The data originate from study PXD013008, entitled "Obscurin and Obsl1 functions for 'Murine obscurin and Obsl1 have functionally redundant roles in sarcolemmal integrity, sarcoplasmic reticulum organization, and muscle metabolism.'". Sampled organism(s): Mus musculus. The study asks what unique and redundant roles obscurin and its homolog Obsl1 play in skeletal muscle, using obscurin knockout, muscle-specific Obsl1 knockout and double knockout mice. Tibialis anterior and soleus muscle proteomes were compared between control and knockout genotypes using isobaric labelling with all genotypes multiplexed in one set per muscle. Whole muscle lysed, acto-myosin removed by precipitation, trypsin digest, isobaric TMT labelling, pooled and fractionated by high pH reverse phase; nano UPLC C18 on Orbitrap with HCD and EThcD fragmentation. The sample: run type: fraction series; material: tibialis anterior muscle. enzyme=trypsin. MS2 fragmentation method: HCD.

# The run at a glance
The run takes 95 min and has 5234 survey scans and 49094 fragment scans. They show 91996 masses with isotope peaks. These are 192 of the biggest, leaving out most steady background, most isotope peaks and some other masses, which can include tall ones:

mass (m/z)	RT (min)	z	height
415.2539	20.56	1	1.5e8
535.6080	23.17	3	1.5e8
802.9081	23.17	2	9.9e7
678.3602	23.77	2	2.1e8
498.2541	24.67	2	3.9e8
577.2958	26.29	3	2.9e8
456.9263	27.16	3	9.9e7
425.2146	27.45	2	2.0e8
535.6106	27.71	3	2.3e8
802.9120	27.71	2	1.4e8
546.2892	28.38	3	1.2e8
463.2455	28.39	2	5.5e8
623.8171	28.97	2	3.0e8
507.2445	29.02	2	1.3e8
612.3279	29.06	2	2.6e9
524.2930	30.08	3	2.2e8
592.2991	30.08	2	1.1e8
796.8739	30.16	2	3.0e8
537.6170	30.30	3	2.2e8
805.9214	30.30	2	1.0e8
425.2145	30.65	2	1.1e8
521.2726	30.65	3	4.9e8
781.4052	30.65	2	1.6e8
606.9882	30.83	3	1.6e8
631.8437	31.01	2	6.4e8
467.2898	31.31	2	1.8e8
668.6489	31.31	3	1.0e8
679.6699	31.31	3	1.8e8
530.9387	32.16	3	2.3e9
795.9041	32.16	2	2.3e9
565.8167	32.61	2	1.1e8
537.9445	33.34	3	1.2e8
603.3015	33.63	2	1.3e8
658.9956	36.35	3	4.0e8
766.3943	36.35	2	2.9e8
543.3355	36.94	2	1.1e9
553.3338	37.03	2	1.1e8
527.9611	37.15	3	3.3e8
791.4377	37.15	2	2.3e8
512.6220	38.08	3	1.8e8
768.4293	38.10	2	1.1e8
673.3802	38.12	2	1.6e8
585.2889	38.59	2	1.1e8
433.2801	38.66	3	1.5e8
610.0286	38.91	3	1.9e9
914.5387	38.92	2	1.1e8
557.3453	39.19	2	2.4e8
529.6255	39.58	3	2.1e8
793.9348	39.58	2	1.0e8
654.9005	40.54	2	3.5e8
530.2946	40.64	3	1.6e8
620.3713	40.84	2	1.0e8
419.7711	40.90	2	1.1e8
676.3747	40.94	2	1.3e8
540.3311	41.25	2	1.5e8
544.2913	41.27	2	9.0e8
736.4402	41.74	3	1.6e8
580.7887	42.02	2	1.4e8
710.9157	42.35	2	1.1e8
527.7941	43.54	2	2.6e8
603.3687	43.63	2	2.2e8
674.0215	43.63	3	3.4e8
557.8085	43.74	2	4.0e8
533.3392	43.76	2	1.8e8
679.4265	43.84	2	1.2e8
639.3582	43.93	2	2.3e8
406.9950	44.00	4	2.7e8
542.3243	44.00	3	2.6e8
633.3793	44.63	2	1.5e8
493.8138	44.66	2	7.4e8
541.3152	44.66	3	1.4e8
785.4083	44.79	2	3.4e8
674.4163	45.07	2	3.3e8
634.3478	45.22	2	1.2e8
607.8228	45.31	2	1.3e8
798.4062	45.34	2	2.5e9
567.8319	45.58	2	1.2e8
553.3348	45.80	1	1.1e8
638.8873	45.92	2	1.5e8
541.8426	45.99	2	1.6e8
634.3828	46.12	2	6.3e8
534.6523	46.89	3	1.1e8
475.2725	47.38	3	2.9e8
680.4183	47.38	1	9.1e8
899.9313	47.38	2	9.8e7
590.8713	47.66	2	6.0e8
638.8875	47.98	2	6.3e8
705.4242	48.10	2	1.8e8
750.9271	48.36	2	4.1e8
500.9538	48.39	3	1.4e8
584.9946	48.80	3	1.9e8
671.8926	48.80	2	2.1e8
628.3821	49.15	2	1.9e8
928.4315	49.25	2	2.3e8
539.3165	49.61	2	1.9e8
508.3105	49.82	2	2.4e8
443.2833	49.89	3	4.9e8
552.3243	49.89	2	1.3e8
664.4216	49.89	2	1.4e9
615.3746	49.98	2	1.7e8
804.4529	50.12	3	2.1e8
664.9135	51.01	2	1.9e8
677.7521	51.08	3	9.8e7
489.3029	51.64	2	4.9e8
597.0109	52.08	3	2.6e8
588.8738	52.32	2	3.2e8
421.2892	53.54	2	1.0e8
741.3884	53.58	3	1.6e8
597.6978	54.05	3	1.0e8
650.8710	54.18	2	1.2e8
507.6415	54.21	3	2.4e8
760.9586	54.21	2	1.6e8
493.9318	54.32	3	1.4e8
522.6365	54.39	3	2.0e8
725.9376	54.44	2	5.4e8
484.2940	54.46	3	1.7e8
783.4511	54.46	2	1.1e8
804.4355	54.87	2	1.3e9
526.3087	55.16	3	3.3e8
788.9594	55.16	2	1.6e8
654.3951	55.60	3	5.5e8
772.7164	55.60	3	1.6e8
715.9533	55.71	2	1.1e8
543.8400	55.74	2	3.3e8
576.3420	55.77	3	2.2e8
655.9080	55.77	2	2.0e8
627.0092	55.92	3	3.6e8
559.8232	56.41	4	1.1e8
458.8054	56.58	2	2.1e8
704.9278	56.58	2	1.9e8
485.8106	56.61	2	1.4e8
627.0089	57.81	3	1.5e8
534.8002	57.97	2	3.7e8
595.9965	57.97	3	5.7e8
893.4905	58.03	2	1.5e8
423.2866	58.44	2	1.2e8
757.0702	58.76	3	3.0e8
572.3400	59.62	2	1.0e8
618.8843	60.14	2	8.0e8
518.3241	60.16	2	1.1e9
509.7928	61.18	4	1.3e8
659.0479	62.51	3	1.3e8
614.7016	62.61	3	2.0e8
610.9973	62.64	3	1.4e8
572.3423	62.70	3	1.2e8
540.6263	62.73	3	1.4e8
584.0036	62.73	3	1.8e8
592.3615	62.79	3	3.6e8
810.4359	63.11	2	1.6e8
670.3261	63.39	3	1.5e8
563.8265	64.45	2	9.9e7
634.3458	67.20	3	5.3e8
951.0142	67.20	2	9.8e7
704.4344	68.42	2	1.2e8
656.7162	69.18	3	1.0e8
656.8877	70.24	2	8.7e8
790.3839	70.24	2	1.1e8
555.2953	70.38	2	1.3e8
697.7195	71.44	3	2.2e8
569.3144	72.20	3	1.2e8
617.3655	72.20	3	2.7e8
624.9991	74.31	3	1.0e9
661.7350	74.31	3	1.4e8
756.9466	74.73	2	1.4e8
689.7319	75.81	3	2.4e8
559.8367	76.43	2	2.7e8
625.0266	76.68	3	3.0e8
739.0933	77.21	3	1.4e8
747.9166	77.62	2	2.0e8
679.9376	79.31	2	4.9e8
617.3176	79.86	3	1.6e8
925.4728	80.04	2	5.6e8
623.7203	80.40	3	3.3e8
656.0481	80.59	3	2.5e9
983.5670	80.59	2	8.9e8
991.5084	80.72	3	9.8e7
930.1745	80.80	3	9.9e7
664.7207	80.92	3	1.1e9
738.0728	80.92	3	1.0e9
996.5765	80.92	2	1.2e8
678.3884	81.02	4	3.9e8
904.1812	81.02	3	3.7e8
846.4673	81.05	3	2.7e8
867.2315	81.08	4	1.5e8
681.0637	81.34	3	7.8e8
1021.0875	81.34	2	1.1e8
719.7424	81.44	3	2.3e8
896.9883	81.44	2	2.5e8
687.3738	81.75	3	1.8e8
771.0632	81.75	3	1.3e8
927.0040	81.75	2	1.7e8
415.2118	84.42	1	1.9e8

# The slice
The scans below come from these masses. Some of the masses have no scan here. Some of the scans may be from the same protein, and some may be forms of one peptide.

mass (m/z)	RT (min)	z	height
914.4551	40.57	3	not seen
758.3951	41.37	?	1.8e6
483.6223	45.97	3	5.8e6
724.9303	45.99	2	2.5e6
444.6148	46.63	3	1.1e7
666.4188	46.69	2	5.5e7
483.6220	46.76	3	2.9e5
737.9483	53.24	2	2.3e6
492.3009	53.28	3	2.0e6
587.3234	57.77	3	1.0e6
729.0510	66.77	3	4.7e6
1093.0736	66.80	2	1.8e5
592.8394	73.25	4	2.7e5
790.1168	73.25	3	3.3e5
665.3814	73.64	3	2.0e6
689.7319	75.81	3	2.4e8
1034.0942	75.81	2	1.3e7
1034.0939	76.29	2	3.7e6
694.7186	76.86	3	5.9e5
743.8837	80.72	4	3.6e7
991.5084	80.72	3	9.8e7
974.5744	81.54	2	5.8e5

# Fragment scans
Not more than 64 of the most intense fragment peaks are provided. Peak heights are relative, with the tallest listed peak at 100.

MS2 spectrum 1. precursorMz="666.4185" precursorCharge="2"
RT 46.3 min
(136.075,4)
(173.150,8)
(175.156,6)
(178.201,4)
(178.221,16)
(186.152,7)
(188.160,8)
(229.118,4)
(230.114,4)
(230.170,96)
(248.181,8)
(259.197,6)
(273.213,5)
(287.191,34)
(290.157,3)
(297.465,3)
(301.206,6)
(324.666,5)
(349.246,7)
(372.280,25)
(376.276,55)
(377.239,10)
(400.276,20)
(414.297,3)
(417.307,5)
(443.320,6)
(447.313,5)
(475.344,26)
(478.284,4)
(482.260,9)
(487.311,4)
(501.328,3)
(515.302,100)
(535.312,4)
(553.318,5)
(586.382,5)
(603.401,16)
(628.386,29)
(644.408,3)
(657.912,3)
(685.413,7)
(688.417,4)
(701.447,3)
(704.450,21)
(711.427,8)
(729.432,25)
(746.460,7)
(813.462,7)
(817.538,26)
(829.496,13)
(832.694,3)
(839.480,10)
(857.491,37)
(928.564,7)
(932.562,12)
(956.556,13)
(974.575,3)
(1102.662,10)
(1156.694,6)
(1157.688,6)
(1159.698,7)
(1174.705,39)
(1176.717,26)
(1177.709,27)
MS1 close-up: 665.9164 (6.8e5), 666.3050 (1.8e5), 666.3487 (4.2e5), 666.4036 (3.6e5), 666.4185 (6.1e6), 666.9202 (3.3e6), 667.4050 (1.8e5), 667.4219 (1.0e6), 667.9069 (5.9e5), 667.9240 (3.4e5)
ID: (tmt)-GIDLTQVK(tmt)
Match probability: 0.99
From: Dihydrolipoyllysine-residue acetyltransferase component of pyruvate dehydrogenase complex, mitochondrial (Dlat, Q8BMF4)
Matched peaks: 229.118 ID internal | 230.114 TQ internal | 230.170 cleaved tag | 259.197 a_1 | 287.191 b_1 | 372.280 a_2 | 376.276 y_1 | 400.276 b_2 | 475.344 y_2 | 487.311 a_3 | 515.302 b_3 | 603.401 y_3 | 628.386 b_4 | 657.912 prec-NH3 2+ | 704.450 y_4 | 711.427 b_5-H2O | 729.432 b_5 | 817.538 y_5 | 829.496 a_6 | 839.480 b_6-H2O | 857.491 b_6 | 928.564 a_7 | 932.562 y_6 | 956.556 b_7

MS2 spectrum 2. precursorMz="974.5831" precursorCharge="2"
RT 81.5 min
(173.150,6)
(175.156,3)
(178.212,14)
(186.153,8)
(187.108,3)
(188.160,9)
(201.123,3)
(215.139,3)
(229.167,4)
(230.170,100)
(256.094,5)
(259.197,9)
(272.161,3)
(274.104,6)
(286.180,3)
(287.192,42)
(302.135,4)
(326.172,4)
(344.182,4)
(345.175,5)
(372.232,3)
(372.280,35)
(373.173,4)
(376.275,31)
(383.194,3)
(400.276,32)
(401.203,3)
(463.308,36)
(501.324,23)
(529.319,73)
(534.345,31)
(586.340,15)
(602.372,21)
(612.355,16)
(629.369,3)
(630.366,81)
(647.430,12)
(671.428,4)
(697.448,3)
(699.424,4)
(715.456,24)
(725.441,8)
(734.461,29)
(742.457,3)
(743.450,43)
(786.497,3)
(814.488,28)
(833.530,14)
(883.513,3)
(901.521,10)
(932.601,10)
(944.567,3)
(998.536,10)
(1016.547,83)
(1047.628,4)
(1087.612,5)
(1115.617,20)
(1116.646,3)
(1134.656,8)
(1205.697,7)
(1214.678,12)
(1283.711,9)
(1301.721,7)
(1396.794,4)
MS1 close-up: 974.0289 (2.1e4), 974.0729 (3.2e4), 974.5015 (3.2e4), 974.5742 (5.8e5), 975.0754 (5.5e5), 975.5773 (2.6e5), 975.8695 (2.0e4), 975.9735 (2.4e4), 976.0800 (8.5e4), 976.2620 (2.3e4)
ID: (tmt)-GLETIASDVVSLASK(tmt)
Match probability: 0.90
From: Dihydrolipoyllysine-residue acetyltransferase component of pyruvate dehydrogenase complex, mitochondrial (Dlat, Q8BMF4)
Matched peaks: 187.108 VS internal | 201.123 SL internal | 215.139 TI internal | 230.170 cleaved tag | 256.094 ASD-H2O internal | 259.197 a_1 | 272.161 IAS internal | 274.104 ASD internal | 287.192 b_1 | 302.135 SDV internal | 326.172 LET-H2O internal | 344.182 LET internal | 372.280 a_2 | 373.173 ASDV internal | 376.275 y_1 | 400.276 b_2 | 401.203 SDVV internal | 463.308 y_2 | 501.324 a_3 | 529.319 b_3 | 534.345 y_3 | 602.372 a_4 | 612.355 b_4-H2O | 630.366 b_4 | 647.430 y_4 | 715.456 a_5 | 725.441 b_5-H2O | 734.461 y_5 | 743.450 b_5 | 786.497 a_6 | 814.488 b_6 | 833.530 y_6 | 883.513 b_7-H2O | 901.521 b_7 | 932.601 y_7 | 998.536 b_8-H2O | 1016.547 b_8 | 1047.628 y_8 | 1115.617 b_9 | 1116.646 y_9-H2O | 1134.656 y_9 | 1205.697 y_10 | 1214.678 b_10 | 1283.711 b_11-H2O | 1301.721 b_11 | 1396.794 b_12-H2O

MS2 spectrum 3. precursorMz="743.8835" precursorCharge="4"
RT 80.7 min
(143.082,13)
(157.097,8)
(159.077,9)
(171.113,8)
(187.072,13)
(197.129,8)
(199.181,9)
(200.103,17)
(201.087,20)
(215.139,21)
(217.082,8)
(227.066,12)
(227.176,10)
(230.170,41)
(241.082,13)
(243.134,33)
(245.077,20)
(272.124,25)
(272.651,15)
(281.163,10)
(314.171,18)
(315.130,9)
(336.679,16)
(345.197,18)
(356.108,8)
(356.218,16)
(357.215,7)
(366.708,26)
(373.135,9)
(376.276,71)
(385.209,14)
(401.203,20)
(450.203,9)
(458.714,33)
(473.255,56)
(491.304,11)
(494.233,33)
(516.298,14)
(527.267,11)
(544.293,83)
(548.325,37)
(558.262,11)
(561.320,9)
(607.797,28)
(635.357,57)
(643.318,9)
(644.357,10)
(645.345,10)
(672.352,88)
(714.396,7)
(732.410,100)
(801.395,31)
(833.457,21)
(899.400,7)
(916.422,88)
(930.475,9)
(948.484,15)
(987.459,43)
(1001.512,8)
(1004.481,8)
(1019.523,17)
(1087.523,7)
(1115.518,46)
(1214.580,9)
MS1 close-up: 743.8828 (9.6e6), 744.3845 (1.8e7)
ID: (tmt)-DQAQEDAQVAAEILEIADTPSGDK(tmt)
Match probability: 0.99
From: Annexin A6 (Anxa6, P14824)
Matched peaks: 143.082 AA internal | 159.077 DA-CO internal | 171.113 VA internal | 187.072 DA internal | 199.181 IL-CO internal | 200.103 QA internal | 201.087 AE internal | 215.139 EI-CO internal | 217.082 DT internal | 227.066 ED-H2O internal | 227.176 IL internal | 230.170 cleaved tag | 243.134 EI internal | 245.077 ED internal | 272.124 AAE internal | 314.171 AEI internal | 315.130 DAQ internal | 345.197 b_1 | 356.218 EIL internal | 366.708 y_5 2+ | 373.135 QED internal | 376.276 y_1 | 385.209 AAEI internal | 401.203 IADT internal | 473.255 b_2 | 491.304 y_2 | 516.298 a_3 | 527.267 b_3-NH3 | 544.293 b_3 | 548.325 y_3 | 635.357 y_4 | 644.357 a_4 | 672.352 b_4 | 714.396 y_5-H2O | 732.410 y_5 | 801.395 b_5 | 833.457 y_6 | 899.400 b_6-NH3 | 916.422 b_6 | 930.475 y_7-H2O | 948.484 y_7 | 987.459 b_7 | 1001.512 y_8-H2O | 1019.523 y_8 | 1087.523 a_8 | 1115.518 b_8 | 1214.580 b_9

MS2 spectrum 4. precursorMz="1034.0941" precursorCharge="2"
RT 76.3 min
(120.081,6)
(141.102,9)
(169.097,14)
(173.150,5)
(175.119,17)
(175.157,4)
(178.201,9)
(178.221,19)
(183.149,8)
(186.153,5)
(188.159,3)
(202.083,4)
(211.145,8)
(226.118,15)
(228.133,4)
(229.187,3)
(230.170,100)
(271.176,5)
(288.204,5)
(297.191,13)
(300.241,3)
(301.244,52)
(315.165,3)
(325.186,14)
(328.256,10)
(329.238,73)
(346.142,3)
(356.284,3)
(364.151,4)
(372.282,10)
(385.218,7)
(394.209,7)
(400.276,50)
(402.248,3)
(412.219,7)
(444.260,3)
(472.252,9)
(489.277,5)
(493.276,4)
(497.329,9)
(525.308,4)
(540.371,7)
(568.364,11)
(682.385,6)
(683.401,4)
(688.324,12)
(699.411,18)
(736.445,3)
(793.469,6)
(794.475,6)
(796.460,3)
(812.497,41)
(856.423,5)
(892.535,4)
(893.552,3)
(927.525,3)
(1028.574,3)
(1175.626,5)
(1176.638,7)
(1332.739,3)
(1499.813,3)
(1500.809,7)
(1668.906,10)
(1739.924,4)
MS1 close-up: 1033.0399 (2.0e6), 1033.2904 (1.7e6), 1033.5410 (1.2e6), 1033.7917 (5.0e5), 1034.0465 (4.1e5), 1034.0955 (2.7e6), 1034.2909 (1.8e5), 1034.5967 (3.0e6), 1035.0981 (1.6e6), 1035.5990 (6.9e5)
ID: (tmt)-VAPAPAGVFTDIPISNIR
Match probability: 0.99
From: Dihydrolipoyllysine-residue acetyltransferase component of pyruvate dehydrogenase complex, mitochondrial (Dlat, Q8BMF4)
Matched peaks: 120.081 imm(F) | 141.102 AP-CO internal | 169.097 AP internal | 175.119 y_1 | 183.149 IP-CO internal | 202.083 SN internal | 211.145 IP internal | 226.118 PAG internal | 228.133 NI internal | 230.170 cleaved tag | 271.176 y_2-NH3 | 288.204 y_2 | 301.244 a_1 | 315.165 ISN internal | 325.186 PAGV internal | 329.238 b_1 | 346.142 FTD-H2O internal | 364.151 FTD internal | 372.282 a_2 | 385.218 y_3-NH3 | 394.209 PAPAG internal | 400.276 b_2 | 402.248 y_3 | 412.219 PISN internal | 472.252 y_4-NH3 | 489.277 y_4 | 493.276 PAPAGV internal | 497.329 b_3 | 540.371 a_4 | 568.364 b_4 | 682.385 y_6-NH3 | 699.411 y_6 | 736.445 b_6 | 793.469 b_7 | 794.475 y_7-H2O | 812.497 y_7 | 892.535 b_8 | 927.525 y_8 | 1028.574 y_9 | 1175.626 y_10 | 1499.813 y_14

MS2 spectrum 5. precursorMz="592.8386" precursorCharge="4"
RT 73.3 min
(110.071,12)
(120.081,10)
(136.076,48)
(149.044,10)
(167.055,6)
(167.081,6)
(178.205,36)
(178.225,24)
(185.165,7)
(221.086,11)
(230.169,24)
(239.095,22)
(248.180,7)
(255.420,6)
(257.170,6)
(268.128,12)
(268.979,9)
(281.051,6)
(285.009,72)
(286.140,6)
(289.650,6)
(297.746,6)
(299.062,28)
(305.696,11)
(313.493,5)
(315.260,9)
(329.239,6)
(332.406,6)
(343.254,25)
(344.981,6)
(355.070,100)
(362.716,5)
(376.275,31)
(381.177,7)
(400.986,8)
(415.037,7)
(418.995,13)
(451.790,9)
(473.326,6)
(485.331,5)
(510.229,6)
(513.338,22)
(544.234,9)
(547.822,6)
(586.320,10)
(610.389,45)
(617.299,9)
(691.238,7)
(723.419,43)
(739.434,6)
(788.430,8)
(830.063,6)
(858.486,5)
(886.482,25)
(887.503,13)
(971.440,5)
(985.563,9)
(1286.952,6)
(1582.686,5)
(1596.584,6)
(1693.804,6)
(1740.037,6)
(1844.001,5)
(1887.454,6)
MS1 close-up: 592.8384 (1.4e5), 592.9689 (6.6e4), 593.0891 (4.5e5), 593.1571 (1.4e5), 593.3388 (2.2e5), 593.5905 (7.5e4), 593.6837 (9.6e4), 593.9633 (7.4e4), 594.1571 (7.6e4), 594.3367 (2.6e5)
ID: (tmt)-LPPGEYVLVPSTFEPHK(tmt)
Match probability: 0.99
From: Calpain-2 catalytic subunit (Capn2, O08529)
Matched peaks: 110.071 imm(H) | 120.081 imm(F) | 136.076 imm(Y) | 230.169 cleaved tag | 257.170 y_2 2+ | 268.128 PST-H2O internal | 286.140 PST internal | 305.696 y_3 2+ | 315.260 a_1 | 343.254 b_1 | 376.275 y_1 | 381.177 PPGE internal | 513.338 y_2 | 586.320 y_8 2+ | 610.389 y_3 | 723.419 b_5 | 739.434 y_4 | 858.486 a_6 | 886.482 b_6 | 985.563 b_7

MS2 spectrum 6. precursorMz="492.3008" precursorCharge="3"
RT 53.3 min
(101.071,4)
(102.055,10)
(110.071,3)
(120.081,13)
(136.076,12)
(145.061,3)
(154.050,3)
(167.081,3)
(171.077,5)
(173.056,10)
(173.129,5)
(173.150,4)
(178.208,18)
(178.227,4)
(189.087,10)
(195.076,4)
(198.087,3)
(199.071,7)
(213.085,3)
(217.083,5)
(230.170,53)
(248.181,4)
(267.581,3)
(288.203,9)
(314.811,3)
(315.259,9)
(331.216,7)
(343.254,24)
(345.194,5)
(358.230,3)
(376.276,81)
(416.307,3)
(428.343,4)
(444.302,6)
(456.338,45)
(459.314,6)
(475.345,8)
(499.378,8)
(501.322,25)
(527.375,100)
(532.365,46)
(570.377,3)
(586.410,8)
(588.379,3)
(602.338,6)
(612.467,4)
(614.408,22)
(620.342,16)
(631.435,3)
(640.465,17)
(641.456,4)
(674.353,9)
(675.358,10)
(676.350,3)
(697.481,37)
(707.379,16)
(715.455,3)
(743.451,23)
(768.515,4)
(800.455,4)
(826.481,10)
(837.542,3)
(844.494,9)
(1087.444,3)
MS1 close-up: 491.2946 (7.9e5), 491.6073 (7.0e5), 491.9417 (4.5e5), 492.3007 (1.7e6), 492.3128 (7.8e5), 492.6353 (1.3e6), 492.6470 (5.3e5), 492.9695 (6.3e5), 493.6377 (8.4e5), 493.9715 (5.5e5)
ID: (tmt)-ILAIGASEDK(tmt)
Match probability: 0.99
From: Dihydrolipoyllysine-residue acetyltransferase component of pyruvate dehydrogenase complex, mitochondrial (Dlat, Q8BMF4)
Matched peaks: 102.055 imm(E) | 189.087 SE-CO internal | 199.071 SE-H2O internal | 217.083 SE internal | 230.170 cleaved tag | 315.259 a_1 | 343.254 b_1 | 376.276 y_1 | 428.343 a_2 | 456.338 b_2 | 499.378 a_3 | 527.375 b_3 | 602.338 y_3-H2O | 612.467 a_4 | 620.342 y_3 | 640.465 b_4 | 697.481 b_5 | 707.379 y_4 | 768.515 b_6 | 837.542 b_7-H2O

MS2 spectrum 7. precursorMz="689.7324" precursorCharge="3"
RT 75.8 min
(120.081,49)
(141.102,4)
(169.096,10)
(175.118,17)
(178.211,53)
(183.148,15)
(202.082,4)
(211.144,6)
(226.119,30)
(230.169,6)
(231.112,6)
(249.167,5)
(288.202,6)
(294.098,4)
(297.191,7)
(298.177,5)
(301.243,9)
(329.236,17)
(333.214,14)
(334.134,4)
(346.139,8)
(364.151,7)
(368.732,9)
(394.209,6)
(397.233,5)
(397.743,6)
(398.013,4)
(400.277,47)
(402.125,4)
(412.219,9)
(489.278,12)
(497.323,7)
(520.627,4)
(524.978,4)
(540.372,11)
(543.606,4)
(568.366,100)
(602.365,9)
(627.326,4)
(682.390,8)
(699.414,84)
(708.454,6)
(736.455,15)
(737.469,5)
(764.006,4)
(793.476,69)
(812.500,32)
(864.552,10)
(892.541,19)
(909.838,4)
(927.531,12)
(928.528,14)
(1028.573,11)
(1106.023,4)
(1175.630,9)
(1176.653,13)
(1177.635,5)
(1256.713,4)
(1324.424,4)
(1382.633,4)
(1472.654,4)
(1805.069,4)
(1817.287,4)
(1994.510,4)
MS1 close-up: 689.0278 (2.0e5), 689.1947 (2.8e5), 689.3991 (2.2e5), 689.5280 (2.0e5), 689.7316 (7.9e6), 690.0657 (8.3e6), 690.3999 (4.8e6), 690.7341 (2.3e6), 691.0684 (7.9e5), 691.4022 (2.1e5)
The same neutral mass as scan 4, at another charge and at about the same time. Shared peaks include scan 4's y_1, y_2, y_4, y_6, y_7, y_8, y_9 and y_10.
ID: (tmt)-VAPAPAGVFTDIPISNIR
Match probability: 0.99
From: Dihydrolipoyllysine-residue acetyltransferase component of pyruvate dehydrogenase complex, mitochondrial (Dlat, Q8BMF4)
Matched peaks: 120.081 imm(F) | 141.102 AP-CO internal | 169.096 AP internal | 175.118 y_1 | 183.148 IP-CO internal | 202.082 SN internal | 211.144 IP internal | 226.119 PAG internal | 230.169 cleaved tag | 288.202 y_2 | 298.177 PIS internal | 301.243 a_1 | 329.236 b_1 | 346.139 FTD-H2O internal | 364.151 FTD internal | 394.209 PAPAG internal | 397.743 y_7-H2O 2+ | 400.277 b_2 | 412.219 PISN internal | 489.278 y_4 | 497.323 b_3 | 540.372 a_4 | 568.366 b_4 | 602.365 y_5 | 682.390 y_6-NH3 | 699.414 y_6 | 736.455 b_6 | 793.476 b_7 | 812.500 y_7 | 864.552 a_8 | 892.541 b_8 | 927.531 y_8 | 928.528 y_8 13C | 1028.573 y_9 | 1175.630 y_10 | 1256.713 y_11-H2O

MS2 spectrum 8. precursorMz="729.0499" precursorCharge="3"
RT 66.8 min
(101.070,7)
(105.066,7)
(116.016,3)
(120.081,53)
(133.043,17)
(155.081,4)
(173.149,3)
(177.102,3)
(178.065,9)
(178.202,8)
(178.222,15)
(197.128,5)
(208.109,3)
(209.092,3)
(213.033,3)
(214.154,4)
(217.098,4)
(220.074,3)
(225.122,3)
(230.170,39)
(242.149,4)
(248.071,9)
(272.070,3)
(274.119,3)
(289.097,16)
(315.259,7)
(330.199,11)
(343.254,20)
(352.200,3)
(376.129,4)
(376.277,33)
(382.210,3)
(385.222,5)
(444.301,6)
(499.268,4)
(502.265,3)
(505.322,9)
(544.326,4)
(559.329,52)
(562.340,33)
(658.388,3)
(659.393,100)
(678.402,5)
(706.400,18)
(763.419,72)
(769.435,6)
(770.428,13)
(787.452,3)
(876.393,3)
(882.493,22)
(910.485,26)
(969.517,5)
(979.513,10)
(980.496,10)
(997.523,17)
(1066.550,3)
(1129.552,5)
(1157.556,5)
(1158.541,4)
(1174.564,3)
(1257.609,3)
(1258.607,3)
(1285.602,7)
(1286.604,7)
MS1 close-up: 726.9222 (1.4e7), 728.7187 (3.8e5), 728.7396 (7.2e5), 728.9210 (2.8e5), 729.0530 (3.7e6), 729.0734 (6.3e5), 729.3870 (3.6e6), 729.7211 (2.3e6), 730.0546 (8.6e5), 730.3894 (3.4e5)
ID: (tmt)-LTDFGFSC(cam)QLQPGEK(tmt)
Match probability: 0.99
From: Phosphorylase b kinase gamma catalytic chain, skeletal muscle/heart isoform (Phkg1, P07934)
Matched peaks: 101.070 imm(Q) | 120.081 imm(F) | 133.043 imm(C(cam)) | 155.081 PG internal | 214.154 QL-CO internal | 220.074 SC(cam)-CO internal | 230.170 cleaved tag | 242.149 QL internal | 248.071 SC(cam) internal | 289.097 C(cam)Q internal | 315.259 a_1 | 330.199 y_4 2+ | 343.254 b_1 | 376.129 SC(cam)Q internal | 376.277 y_1 | 385.222 y_5-H2O 2+ | 444.301 b_2 | 505.322 y_2 | 544.326 y_3-H2O | 559.329 b_3 | 562.340 y_3 | 659.393 y_4 | 678.402 a_4 | 706.400 b_4 | 763.419 b_5 | 769.435 y_5-H2O | 770.428 y_5-NH3 | 787.452 y_5 | 882.493 a_6 | 910.485 b_6 | 979.513 b_7-H2O | 997.523 b_7 | 1129.552 a_8 | 1157.556 b_8 | 1257.609 a_9 | 1258.607 a_9 13C | 1285.602 b_9 | 1286.604 b_9 13C

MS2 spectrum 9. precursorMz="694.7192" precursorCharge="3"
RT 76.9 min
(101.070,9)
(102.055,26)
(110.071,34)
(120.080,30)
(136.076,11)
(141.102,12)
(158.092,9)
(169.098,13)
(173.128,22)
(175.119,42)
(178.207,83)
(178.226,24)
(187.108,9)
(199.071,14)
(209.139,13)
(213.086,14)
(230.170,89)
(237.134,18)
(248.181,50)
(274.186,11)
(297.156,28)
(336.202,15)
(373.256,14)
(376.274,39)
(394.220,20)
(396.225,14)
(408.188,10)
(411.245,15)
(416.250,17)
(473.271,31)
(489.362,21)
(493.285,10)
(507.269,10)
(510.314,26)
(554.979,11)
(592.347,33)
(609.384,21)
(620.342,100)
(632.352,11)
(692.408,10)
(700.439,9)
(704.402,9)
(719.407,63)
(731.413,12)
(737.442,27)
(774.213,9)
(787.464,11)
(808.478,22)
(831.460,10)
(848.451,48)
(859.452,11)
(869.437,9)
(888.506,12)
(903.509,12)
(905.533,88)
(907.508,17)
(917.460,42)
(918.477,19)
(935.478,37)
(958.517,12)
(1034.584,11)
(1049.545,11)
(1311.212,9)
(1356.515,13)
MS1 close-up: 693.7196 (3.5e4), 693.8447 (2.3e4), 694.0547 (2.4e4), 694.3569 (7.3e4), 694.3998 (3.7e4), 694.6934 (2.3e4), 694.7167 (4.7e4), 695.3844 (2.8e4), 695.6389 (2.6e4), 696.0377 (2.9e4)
ID: (tmt)-WGFVESLEPAQVVHVR
Match probability: 0.99
From: Large ribosomal subunit protein mL45 (Mrpl45, Q9D0Q7)
Matched peaks: 101.070 imm(Q) | 102.055 imm(E) | 110.071 imm(H) | 120.080 imm(F) | 141.102 PA-CO internal | 158.092 y_1-NH3 | 169.098 PA internal | 175.119 y_1 | 209.139 VH-CO internal | 230.170 cleaved tag | 237.134 VH internal | 274.186 y_2 | 297.156 PAQ internal | 336.202 VVH internal | 394.220 y_3-NH3 | 396.225 PAQV internal | 411.245 y_3 | 416.250 b_1 | 473.271 b_2 | 493.285 y_4-NH3 | 510.314 y_4 | 592.347 a_3 | 609.384 y_5 | 620.342 b_3 | 632.352 PAQVVH internal | 719.407 b_4 | 737.442 y_6 | 808.478 y_7 | 848.451 b_5 | 888.506 y_8-NH3 | 905.533 y_8 | 935.478 b_6 | 1034.584 y_9

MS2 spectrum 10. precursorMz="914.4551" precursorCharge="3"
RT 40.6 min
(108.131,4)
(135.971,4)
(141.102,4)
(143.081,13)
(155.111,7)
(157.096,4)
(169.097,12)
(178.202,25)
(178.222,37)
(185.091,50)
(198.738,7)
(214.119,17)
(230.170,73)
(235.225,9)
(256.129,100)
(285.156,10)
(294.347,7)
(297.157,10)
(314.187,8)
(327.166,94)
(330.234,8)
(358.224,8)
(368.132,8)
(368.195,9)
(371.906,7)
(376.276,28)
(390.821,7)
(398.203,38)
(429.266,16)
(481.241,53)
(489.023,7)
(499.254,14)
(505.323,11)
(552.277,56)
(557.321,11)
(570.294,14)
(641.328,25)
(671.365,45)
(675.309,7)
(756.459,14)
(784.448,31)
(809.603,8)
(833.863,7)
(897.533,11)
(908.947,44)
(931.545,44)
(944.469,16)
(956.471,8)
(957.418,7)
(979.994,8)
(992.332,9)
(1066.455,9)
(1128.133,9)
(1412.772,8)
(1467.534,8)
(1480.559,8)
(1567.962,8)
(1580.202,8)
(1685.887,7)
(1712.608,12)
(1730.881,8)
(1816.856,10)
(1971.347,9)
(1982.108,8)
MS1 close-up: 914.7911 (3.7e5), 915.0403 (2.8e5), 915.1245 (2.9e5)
ID: (ac)-AAAAATAAAAAAPSGGGGGGEEERLEEK(tmt)
Match probability: 0.90
From: Isoform B of Methyl-CpG-binding protein 2 (Mecp2, Q9Z2D6-2) (or a close relative)
Matched peaks: 141.102 AP-CO internal | 143.081 AA internal | 157.096 a_2 | 169.097 AP internal | 185.091 b_2 | 214.119 AAA internal | 230.170 cleaved tag | 256.129 b_3 | 285.156 AAAA internal | 327.166 b_4 | 376.276 y_1 | 398.203 b_5 | 481.241 b_6-H2O | 499.254 b_6 | 505.323 y_2 | 552.277 b_7-H2O | 570.294 b_7 | 641.328 b_8 | 908.947 y_16 2+ | 944.469 y_17 2+ | 979.994 y_18 2+ | 1816.856 y_16
Probable second peptide in the scan: (tmt)-GAAQNIIPASTGAAK(tmt) (2+, m/z 914.54): 429.266 b_3 | 557.321 b_4 | 671.365 b_5 | 784.448 b_6 | 897.533 b_7 | 931.545 y_8

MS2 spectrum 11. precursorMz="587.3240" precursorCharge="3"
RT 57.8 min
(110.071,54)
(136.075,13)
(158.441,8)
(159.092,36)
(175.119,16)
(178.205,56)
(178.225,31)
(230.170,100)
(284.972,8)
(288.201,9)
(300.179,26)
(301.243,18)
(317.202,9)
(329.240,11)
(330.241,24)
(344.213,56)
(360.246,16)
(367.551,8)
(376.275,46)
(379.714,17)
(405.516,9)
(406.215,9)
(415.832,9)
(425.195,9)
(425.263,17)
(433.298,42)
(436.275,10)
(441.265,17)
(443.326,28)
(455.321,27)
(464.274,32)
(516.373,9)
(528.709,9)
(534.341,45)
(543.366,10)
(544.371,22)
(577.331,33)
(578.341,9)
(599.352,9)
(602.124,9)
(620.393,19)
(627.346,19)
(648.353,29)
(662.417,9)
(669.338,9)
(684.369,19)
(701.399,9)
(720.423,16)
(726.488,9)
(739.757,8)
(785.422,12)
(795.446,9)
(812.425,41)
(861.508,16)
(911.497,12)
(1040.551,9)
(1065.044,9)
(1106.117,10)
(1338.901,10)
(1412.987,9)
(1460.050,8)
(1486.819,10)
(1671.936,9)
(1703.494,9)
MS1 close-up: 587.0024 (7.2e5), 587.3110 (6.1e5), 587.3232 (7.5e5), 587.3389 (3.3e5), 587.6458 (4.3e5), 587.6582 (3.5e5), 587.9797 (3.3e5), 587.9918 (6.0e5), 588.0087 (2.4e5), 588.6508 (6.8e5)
ID: (tmt)-NPWGQVEWTGK(tmt)
Match probability: 0.99
From: Calpain-2 catalytic subunit (Capn2, O08529)
Matched peaks: 159.092 imm(W) | 230.170 cleaved tag | 344.213 b_1 | 376.275 y_1 | 433.298 y_2 | 441.265 b_2 | 534.341 y_3 | 599.352 a_3 | 627.346 b_3 | 684.369 b_4 | 720.423 y_4 | 812.425 b_5 | 911.497 b_6 | 1040.551 b_7

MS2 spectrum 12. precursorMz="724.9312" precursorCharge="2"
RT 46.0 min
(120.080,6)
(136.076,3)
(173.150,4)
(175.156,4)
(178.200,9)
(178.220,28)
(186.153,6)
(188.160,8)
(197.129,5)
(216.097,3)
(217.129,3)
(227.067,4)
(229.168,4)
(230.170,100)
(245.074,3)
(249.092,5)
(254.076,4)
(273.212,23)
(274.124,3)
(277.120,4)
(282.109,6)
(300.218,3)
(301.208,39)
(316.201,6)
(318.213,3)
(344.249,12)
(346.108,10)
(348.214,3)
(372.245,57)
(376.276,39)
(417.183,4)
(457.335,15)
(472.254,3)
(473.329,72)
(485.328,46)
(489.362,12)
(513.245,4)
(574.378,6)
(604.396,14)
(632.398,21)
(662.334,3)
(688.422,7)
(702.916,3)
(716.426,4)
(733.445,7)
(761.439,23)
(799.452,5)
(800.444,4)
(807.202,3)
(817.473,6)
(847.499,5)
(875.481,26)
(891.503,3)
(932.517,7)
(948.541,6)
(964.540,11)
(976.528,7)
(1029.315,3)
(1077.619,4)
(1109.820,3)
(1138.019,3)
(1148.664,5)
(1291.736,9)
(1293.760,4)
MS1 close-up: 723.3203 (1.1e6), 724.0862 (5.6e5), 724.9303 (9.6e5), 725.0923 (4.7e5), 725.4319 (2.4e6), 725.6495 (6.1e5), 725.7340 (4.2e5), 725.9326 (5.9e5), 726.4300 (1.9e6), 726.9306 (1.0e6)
ID: (tmt)-AALFENTPK(tmt)
Match probability: 0.99
From: Phosphorylase b kinase gamma catalytic chain, skeletal muscle/heart isoform (Phkg1, P07934)
Matched peaks: 120.080 imm(F) | 216.097 NT internal | 230.170 cleaved tag | 273.212 a_1 | 277.120 FE internal | 301.208 b_1 | 344.249 a_2 | 372.245 b_2 | 376.276 y_1 | 457.335 a_3 | 473.329 y_2 | 485.328 b_3 | 574.378 y_3 | 632.398 b_4 | 688.422 y_4 | 716.426 prec-NH3 2+ | 733.445 a_5 | 761.439 b_5 | 799.452 y_5-H2O | 800.444 y_5-NH3 | 817.473 y_5 | 875.481 b_6 | 948.541 a_7 | 964.540 y_6 | 976.528 b_7 | 1077.619 y_7 | 1148.664 y_8

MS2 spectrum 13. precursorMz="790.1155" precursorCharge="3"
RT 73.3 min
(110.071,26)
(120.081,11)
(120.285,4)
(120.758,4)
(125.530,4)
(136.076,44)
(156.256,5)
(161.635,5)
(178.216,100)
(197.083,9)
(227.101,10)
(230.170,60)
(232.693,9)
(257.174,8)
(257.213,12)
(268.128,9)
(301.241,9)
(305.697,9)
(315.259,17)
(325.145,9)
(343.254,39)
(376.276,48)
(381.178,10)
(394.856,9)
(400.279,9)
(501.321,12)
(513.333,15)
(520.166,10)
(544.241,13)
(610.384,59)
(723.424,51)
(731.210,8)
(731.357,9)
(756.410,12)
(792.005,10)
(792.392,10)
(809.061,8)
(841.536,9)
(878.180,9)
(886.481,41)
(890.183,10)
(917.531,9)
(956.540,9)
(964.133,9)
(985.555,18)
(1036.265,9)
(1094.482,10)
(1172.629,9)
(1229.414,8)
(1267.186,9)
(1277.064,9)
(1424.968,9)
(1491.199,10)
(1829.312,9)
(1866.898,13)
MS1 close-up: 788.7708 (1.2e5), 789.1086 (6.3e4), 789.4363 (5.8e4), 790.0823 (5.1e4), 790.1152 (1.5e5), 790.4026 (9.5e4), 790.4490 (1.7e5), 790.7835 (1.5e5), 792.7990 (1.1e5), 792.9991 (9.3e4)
The same neutral mass as scan 5, at another charge and at about the same time. The peaks in common include that scan's b_5, b_6, b_7, y_1, y_2, y_2 2+, y_3 and y_3 2+.
ID: (tmt)-LPPGEYVLVPSTFEPHK(tmt)
Match probability: 0.90
From: Calpain-2 catalytic subunit (Capn2, O08529)
Matched peaks: 110.071 imm(H) | 120.081 imm(F) | 136.076 imm(Y) | 227.101 EP internal | 230.170 cleaved tag | 257.174 y_2 2+ | 305.697 y_3 2+ | 315.259 a_1 | 343.254 b_1 | 376.276 y_1 | 381.178 PPGE internal | 513.333 y_2 | 544.241 PPGEY internal | 610.384 y_3 | 723.424 b_5 | 886.481 b_6 | 985.555 b_7

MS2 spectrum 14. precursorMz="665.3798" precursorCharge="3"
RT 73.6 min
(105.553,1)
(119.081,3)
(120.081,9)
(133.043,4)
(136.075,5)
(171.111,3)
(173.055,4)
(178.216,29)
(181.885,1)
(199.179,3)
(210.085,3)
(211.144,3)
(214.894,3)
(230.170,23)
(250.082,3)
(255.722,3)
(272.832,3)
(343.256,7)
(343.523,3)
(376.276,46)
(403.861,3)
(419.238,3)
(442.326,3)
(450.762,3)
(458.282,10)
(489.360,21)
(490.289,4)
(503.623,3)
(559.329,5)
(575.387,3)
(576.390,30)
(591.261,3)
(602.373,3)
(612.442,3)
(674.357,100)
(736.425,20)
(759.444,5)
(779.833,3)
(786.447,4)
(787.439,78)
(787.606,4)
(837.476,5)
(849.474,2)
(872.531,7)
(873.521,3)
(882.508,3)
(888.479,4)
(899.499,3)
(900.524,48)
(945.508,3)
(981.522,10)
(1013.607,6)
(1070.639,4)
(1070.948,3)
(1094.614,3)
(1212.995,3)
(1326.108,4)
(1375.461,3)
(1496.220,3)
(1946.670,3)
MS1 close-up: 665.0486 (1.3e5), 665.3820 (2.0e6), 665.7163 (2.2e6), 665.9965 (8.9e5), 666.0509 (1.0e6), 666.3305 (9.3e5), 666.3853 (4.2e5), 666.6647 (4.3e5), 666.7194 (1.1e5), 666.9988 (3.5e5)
ID: (tmt)-LDTDILLGSTC(cam)SLK(tmt)
Match probability: 0.99
From: Glycerol-3-phosphate phosphatase (Pgp, Q8CHP8)
Matched peaks: 133.043 imm(C(cam)) | 171.111 LG internal | 230.170 cleaved tag | 343.256 b_1 | 376.276 y_1 | 419.238 y_5 2+ | 458.282 b_2 | 489.360 y_2 | 559.329 b_3 | 576.390 y_3 | 674.357 b_4 | 736.425 y_4 | 759.444 a_5 | 787.439 b_5 | 837.476 y_5 | 872.531 a_6 | 882.508 b_6-H2O | 900.524 b_6 | 981.522 y_7 | 1013.607 b_7 | 1070.639 b_8 | 1094.614 y_8

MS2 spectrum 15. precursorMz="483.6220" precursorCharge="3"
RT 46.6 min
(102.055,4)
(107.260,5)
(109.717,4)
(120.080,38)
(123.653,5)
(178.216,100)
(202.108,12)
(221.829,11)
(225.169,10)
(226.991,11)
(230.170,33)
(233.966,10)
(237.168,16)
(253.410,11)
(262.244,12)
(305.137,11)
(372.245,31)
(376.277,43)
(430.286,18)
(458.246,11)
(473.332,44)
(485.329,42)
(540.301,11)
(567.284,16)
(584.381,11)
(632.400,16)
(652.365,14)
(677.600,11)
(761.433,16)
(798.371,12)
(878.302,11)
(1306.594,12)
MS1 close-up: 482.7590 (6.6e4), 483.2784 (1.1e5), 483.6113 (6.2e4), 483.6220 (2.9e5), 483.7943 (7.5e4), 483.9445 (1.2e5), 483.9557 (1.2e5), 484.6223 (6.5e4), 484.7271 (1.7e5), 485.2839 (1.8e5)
The same neutral mass as scan 12, in a different charge state. Shared peaks include that scan's b_2, b_3, b_4, b_5, y_1 and y_2.
ID: (tmt)-AALFENTPK(tmt)
Match probability: 0.99
From: Phosphorylase b kinase gamma catalytic chain, skeletal muscle/heart isoform (Phkg1, P07934)
Matched peaks: 102.055 imm(E) | 120.080 imm(F) | 230.170 cleaved tag | 237.168 y_2 2+ | 372.245 b_2 | 376.277 y_1 | 473.332 y_2 | 485.329 b_3 | 632.400 b_4 | 761.433 b_5

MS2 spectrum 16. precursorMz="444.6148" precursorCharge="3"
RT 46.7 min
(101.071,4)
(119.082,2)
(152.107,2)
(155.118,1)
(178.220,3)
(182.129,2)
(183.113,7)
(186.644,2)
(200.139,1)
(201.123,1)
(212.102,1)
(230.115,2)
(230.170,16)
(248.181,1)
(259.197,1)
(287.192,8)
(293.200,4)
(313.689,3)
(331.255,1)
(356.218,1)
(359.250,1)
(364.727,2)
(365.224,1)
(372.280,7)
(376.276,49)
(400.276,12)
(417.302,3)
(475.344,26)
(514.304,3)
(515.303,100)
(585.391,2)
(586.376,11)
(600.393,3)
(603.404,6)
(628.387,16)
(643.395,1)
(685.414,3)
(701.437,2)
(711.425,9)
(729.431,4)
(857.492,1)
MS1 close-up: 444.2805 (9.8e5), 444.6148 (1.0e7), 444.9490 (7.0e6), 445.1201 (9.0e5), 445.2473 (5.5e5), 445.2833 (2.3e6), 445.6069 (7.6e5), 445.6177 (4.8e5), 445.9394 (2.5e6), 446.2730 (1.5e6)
The same neutral mass as scan 1, in a different charge state and at about the same time. Shared peaks include scan 1's b_2, b_3, b_4, b_5, b_6, y_1, y_2 and y_3.
ID: (tmt)-GIDLTQVK(tmt)
Match probability: 0.99
From: Dihydrolipoyllysine-residue acetyltransferase component of pyruvate dehydrogenase complex, mitochondrial (Dlat, Q8BMF4)
Matched peaks: 101.071 imm(Q) | 212.102 TQ-H2O internal | 230.115 TQ internal | 230.170 cleaved tag | 259.197 a_1 | 287.192 b_1 | 359.250 y_1-NH3 | 372.280 a_2 | 376.276 y_1 | 400.276 b_2 | 475.344 y_2 | 515.303 b_3 | 585.391 y_3-H2O | 586.376 y_3-NH3 | 600.393 a_4 | 603.404 y_3 | 628.387 b_4 | 701.437 a_5 | 711.425 b_5-H2O | 729.431 b_5 | 857.492 b_6

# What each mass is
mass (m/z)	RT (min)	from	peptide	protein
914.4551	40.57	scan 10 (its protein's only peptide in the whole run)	(ac)-AAAAATAAAAAAPSGGGGGGEEERLEEK(tmt)	Mecp2 (or a close relative) (rests on one peptide)
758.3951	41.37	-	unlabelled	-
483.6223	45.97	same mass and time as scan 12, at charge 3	(tmt)-AALFENTPK(tmt)	Phkg1
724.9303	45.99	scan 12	(tmt)-AALFENTPK(tmt)	Phkg1
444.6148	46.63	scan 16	(tmt)-GIDLTQVK(tmt)	Dlat
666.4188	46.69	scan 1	(tmt)-GIDLTQVK(tmt)	Dlat
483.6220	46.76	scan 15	(tmt)-AALFENTPK(tmt)	Phkg1
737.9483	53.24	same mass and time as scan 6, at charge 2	(tmt)-ILAIGASEDK(tmt)	Dlat
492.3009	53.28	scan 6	(tmt)-ILAIGASEDK(tmt)	Dlat
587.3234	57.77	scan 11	(tmt)-NPWGQVEWTGK(tmt)	Capn2
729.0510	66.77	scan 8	(tmt)-LTDFGFSC(cam)QLQPGEK(tmt)	Phkg1
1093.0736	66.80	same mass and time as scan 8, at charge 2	(tmt)-LTDFGFSC(cam)QLQPGEK(tmt)	Phkg1
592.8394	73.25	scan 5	(tmt)-LPPGEYVLVPSTFEPHK(tmt)	Capn2
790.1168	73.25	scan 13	(tmt)-LPPGEYVLVPSTFEPHK(tmt)	Capn2
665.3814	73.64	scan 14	(tmt)-LDTDILLGSTC(cam)SLK(tmt)	Pgp
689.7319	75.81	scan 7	(tmt)-VAPAPAGVFTDIPISNIR	Dlat
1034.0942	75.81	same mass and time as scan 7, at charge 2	(tmt)-VAPAPAGVFTDIPISNIR	Dlat
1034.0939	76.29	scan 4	(tmt)-VAPAPAGVFTDIPISNIR	Dlat
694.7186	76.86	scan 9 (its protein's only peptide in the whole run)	(tmt)-WGFVESLEPAQVVHVR	Mrpl45 (rests on one peptide)
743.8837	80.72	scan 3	(tmt)-DQAQEDAQVAAEILEIADTPSGDK(tmt)	Anxa6
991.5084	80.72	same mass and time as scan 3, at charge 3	(tmt)-DQAQEDAQVAAEILEIADTPSGDK(tmt)	Anxa6
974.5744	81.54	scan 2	(tmt)-GLETIASDVVSLASK(tmt)	Dlat

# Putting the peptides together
- Scans 1, 2, 4, 6, 7 and 16: 4 peptides of Dihydrolipoyllysine-residue acetyltransferase component of pyruvate dehydrogenase complex, mitochondrial (Dlat, Q8BMF4). These scans cover residues 364-371, 407-424, 528-542 and 582-591 of its 642 residues.
- Scans 5, 11 and 13: 2 peptides of Calpain-2 catalytic subunit (Capn2, O08529). These scans cover residues 286-296 and 477-493 of its 700 residues.
- Scans 8, 12 and 15: 2 peptides of Phosphorylase b kinase gamma catalytic chain, skeletal muscle/heart isoform (Phkg1, P07934). These scans cover residues 166-180 and 368-376 of its 388 residues.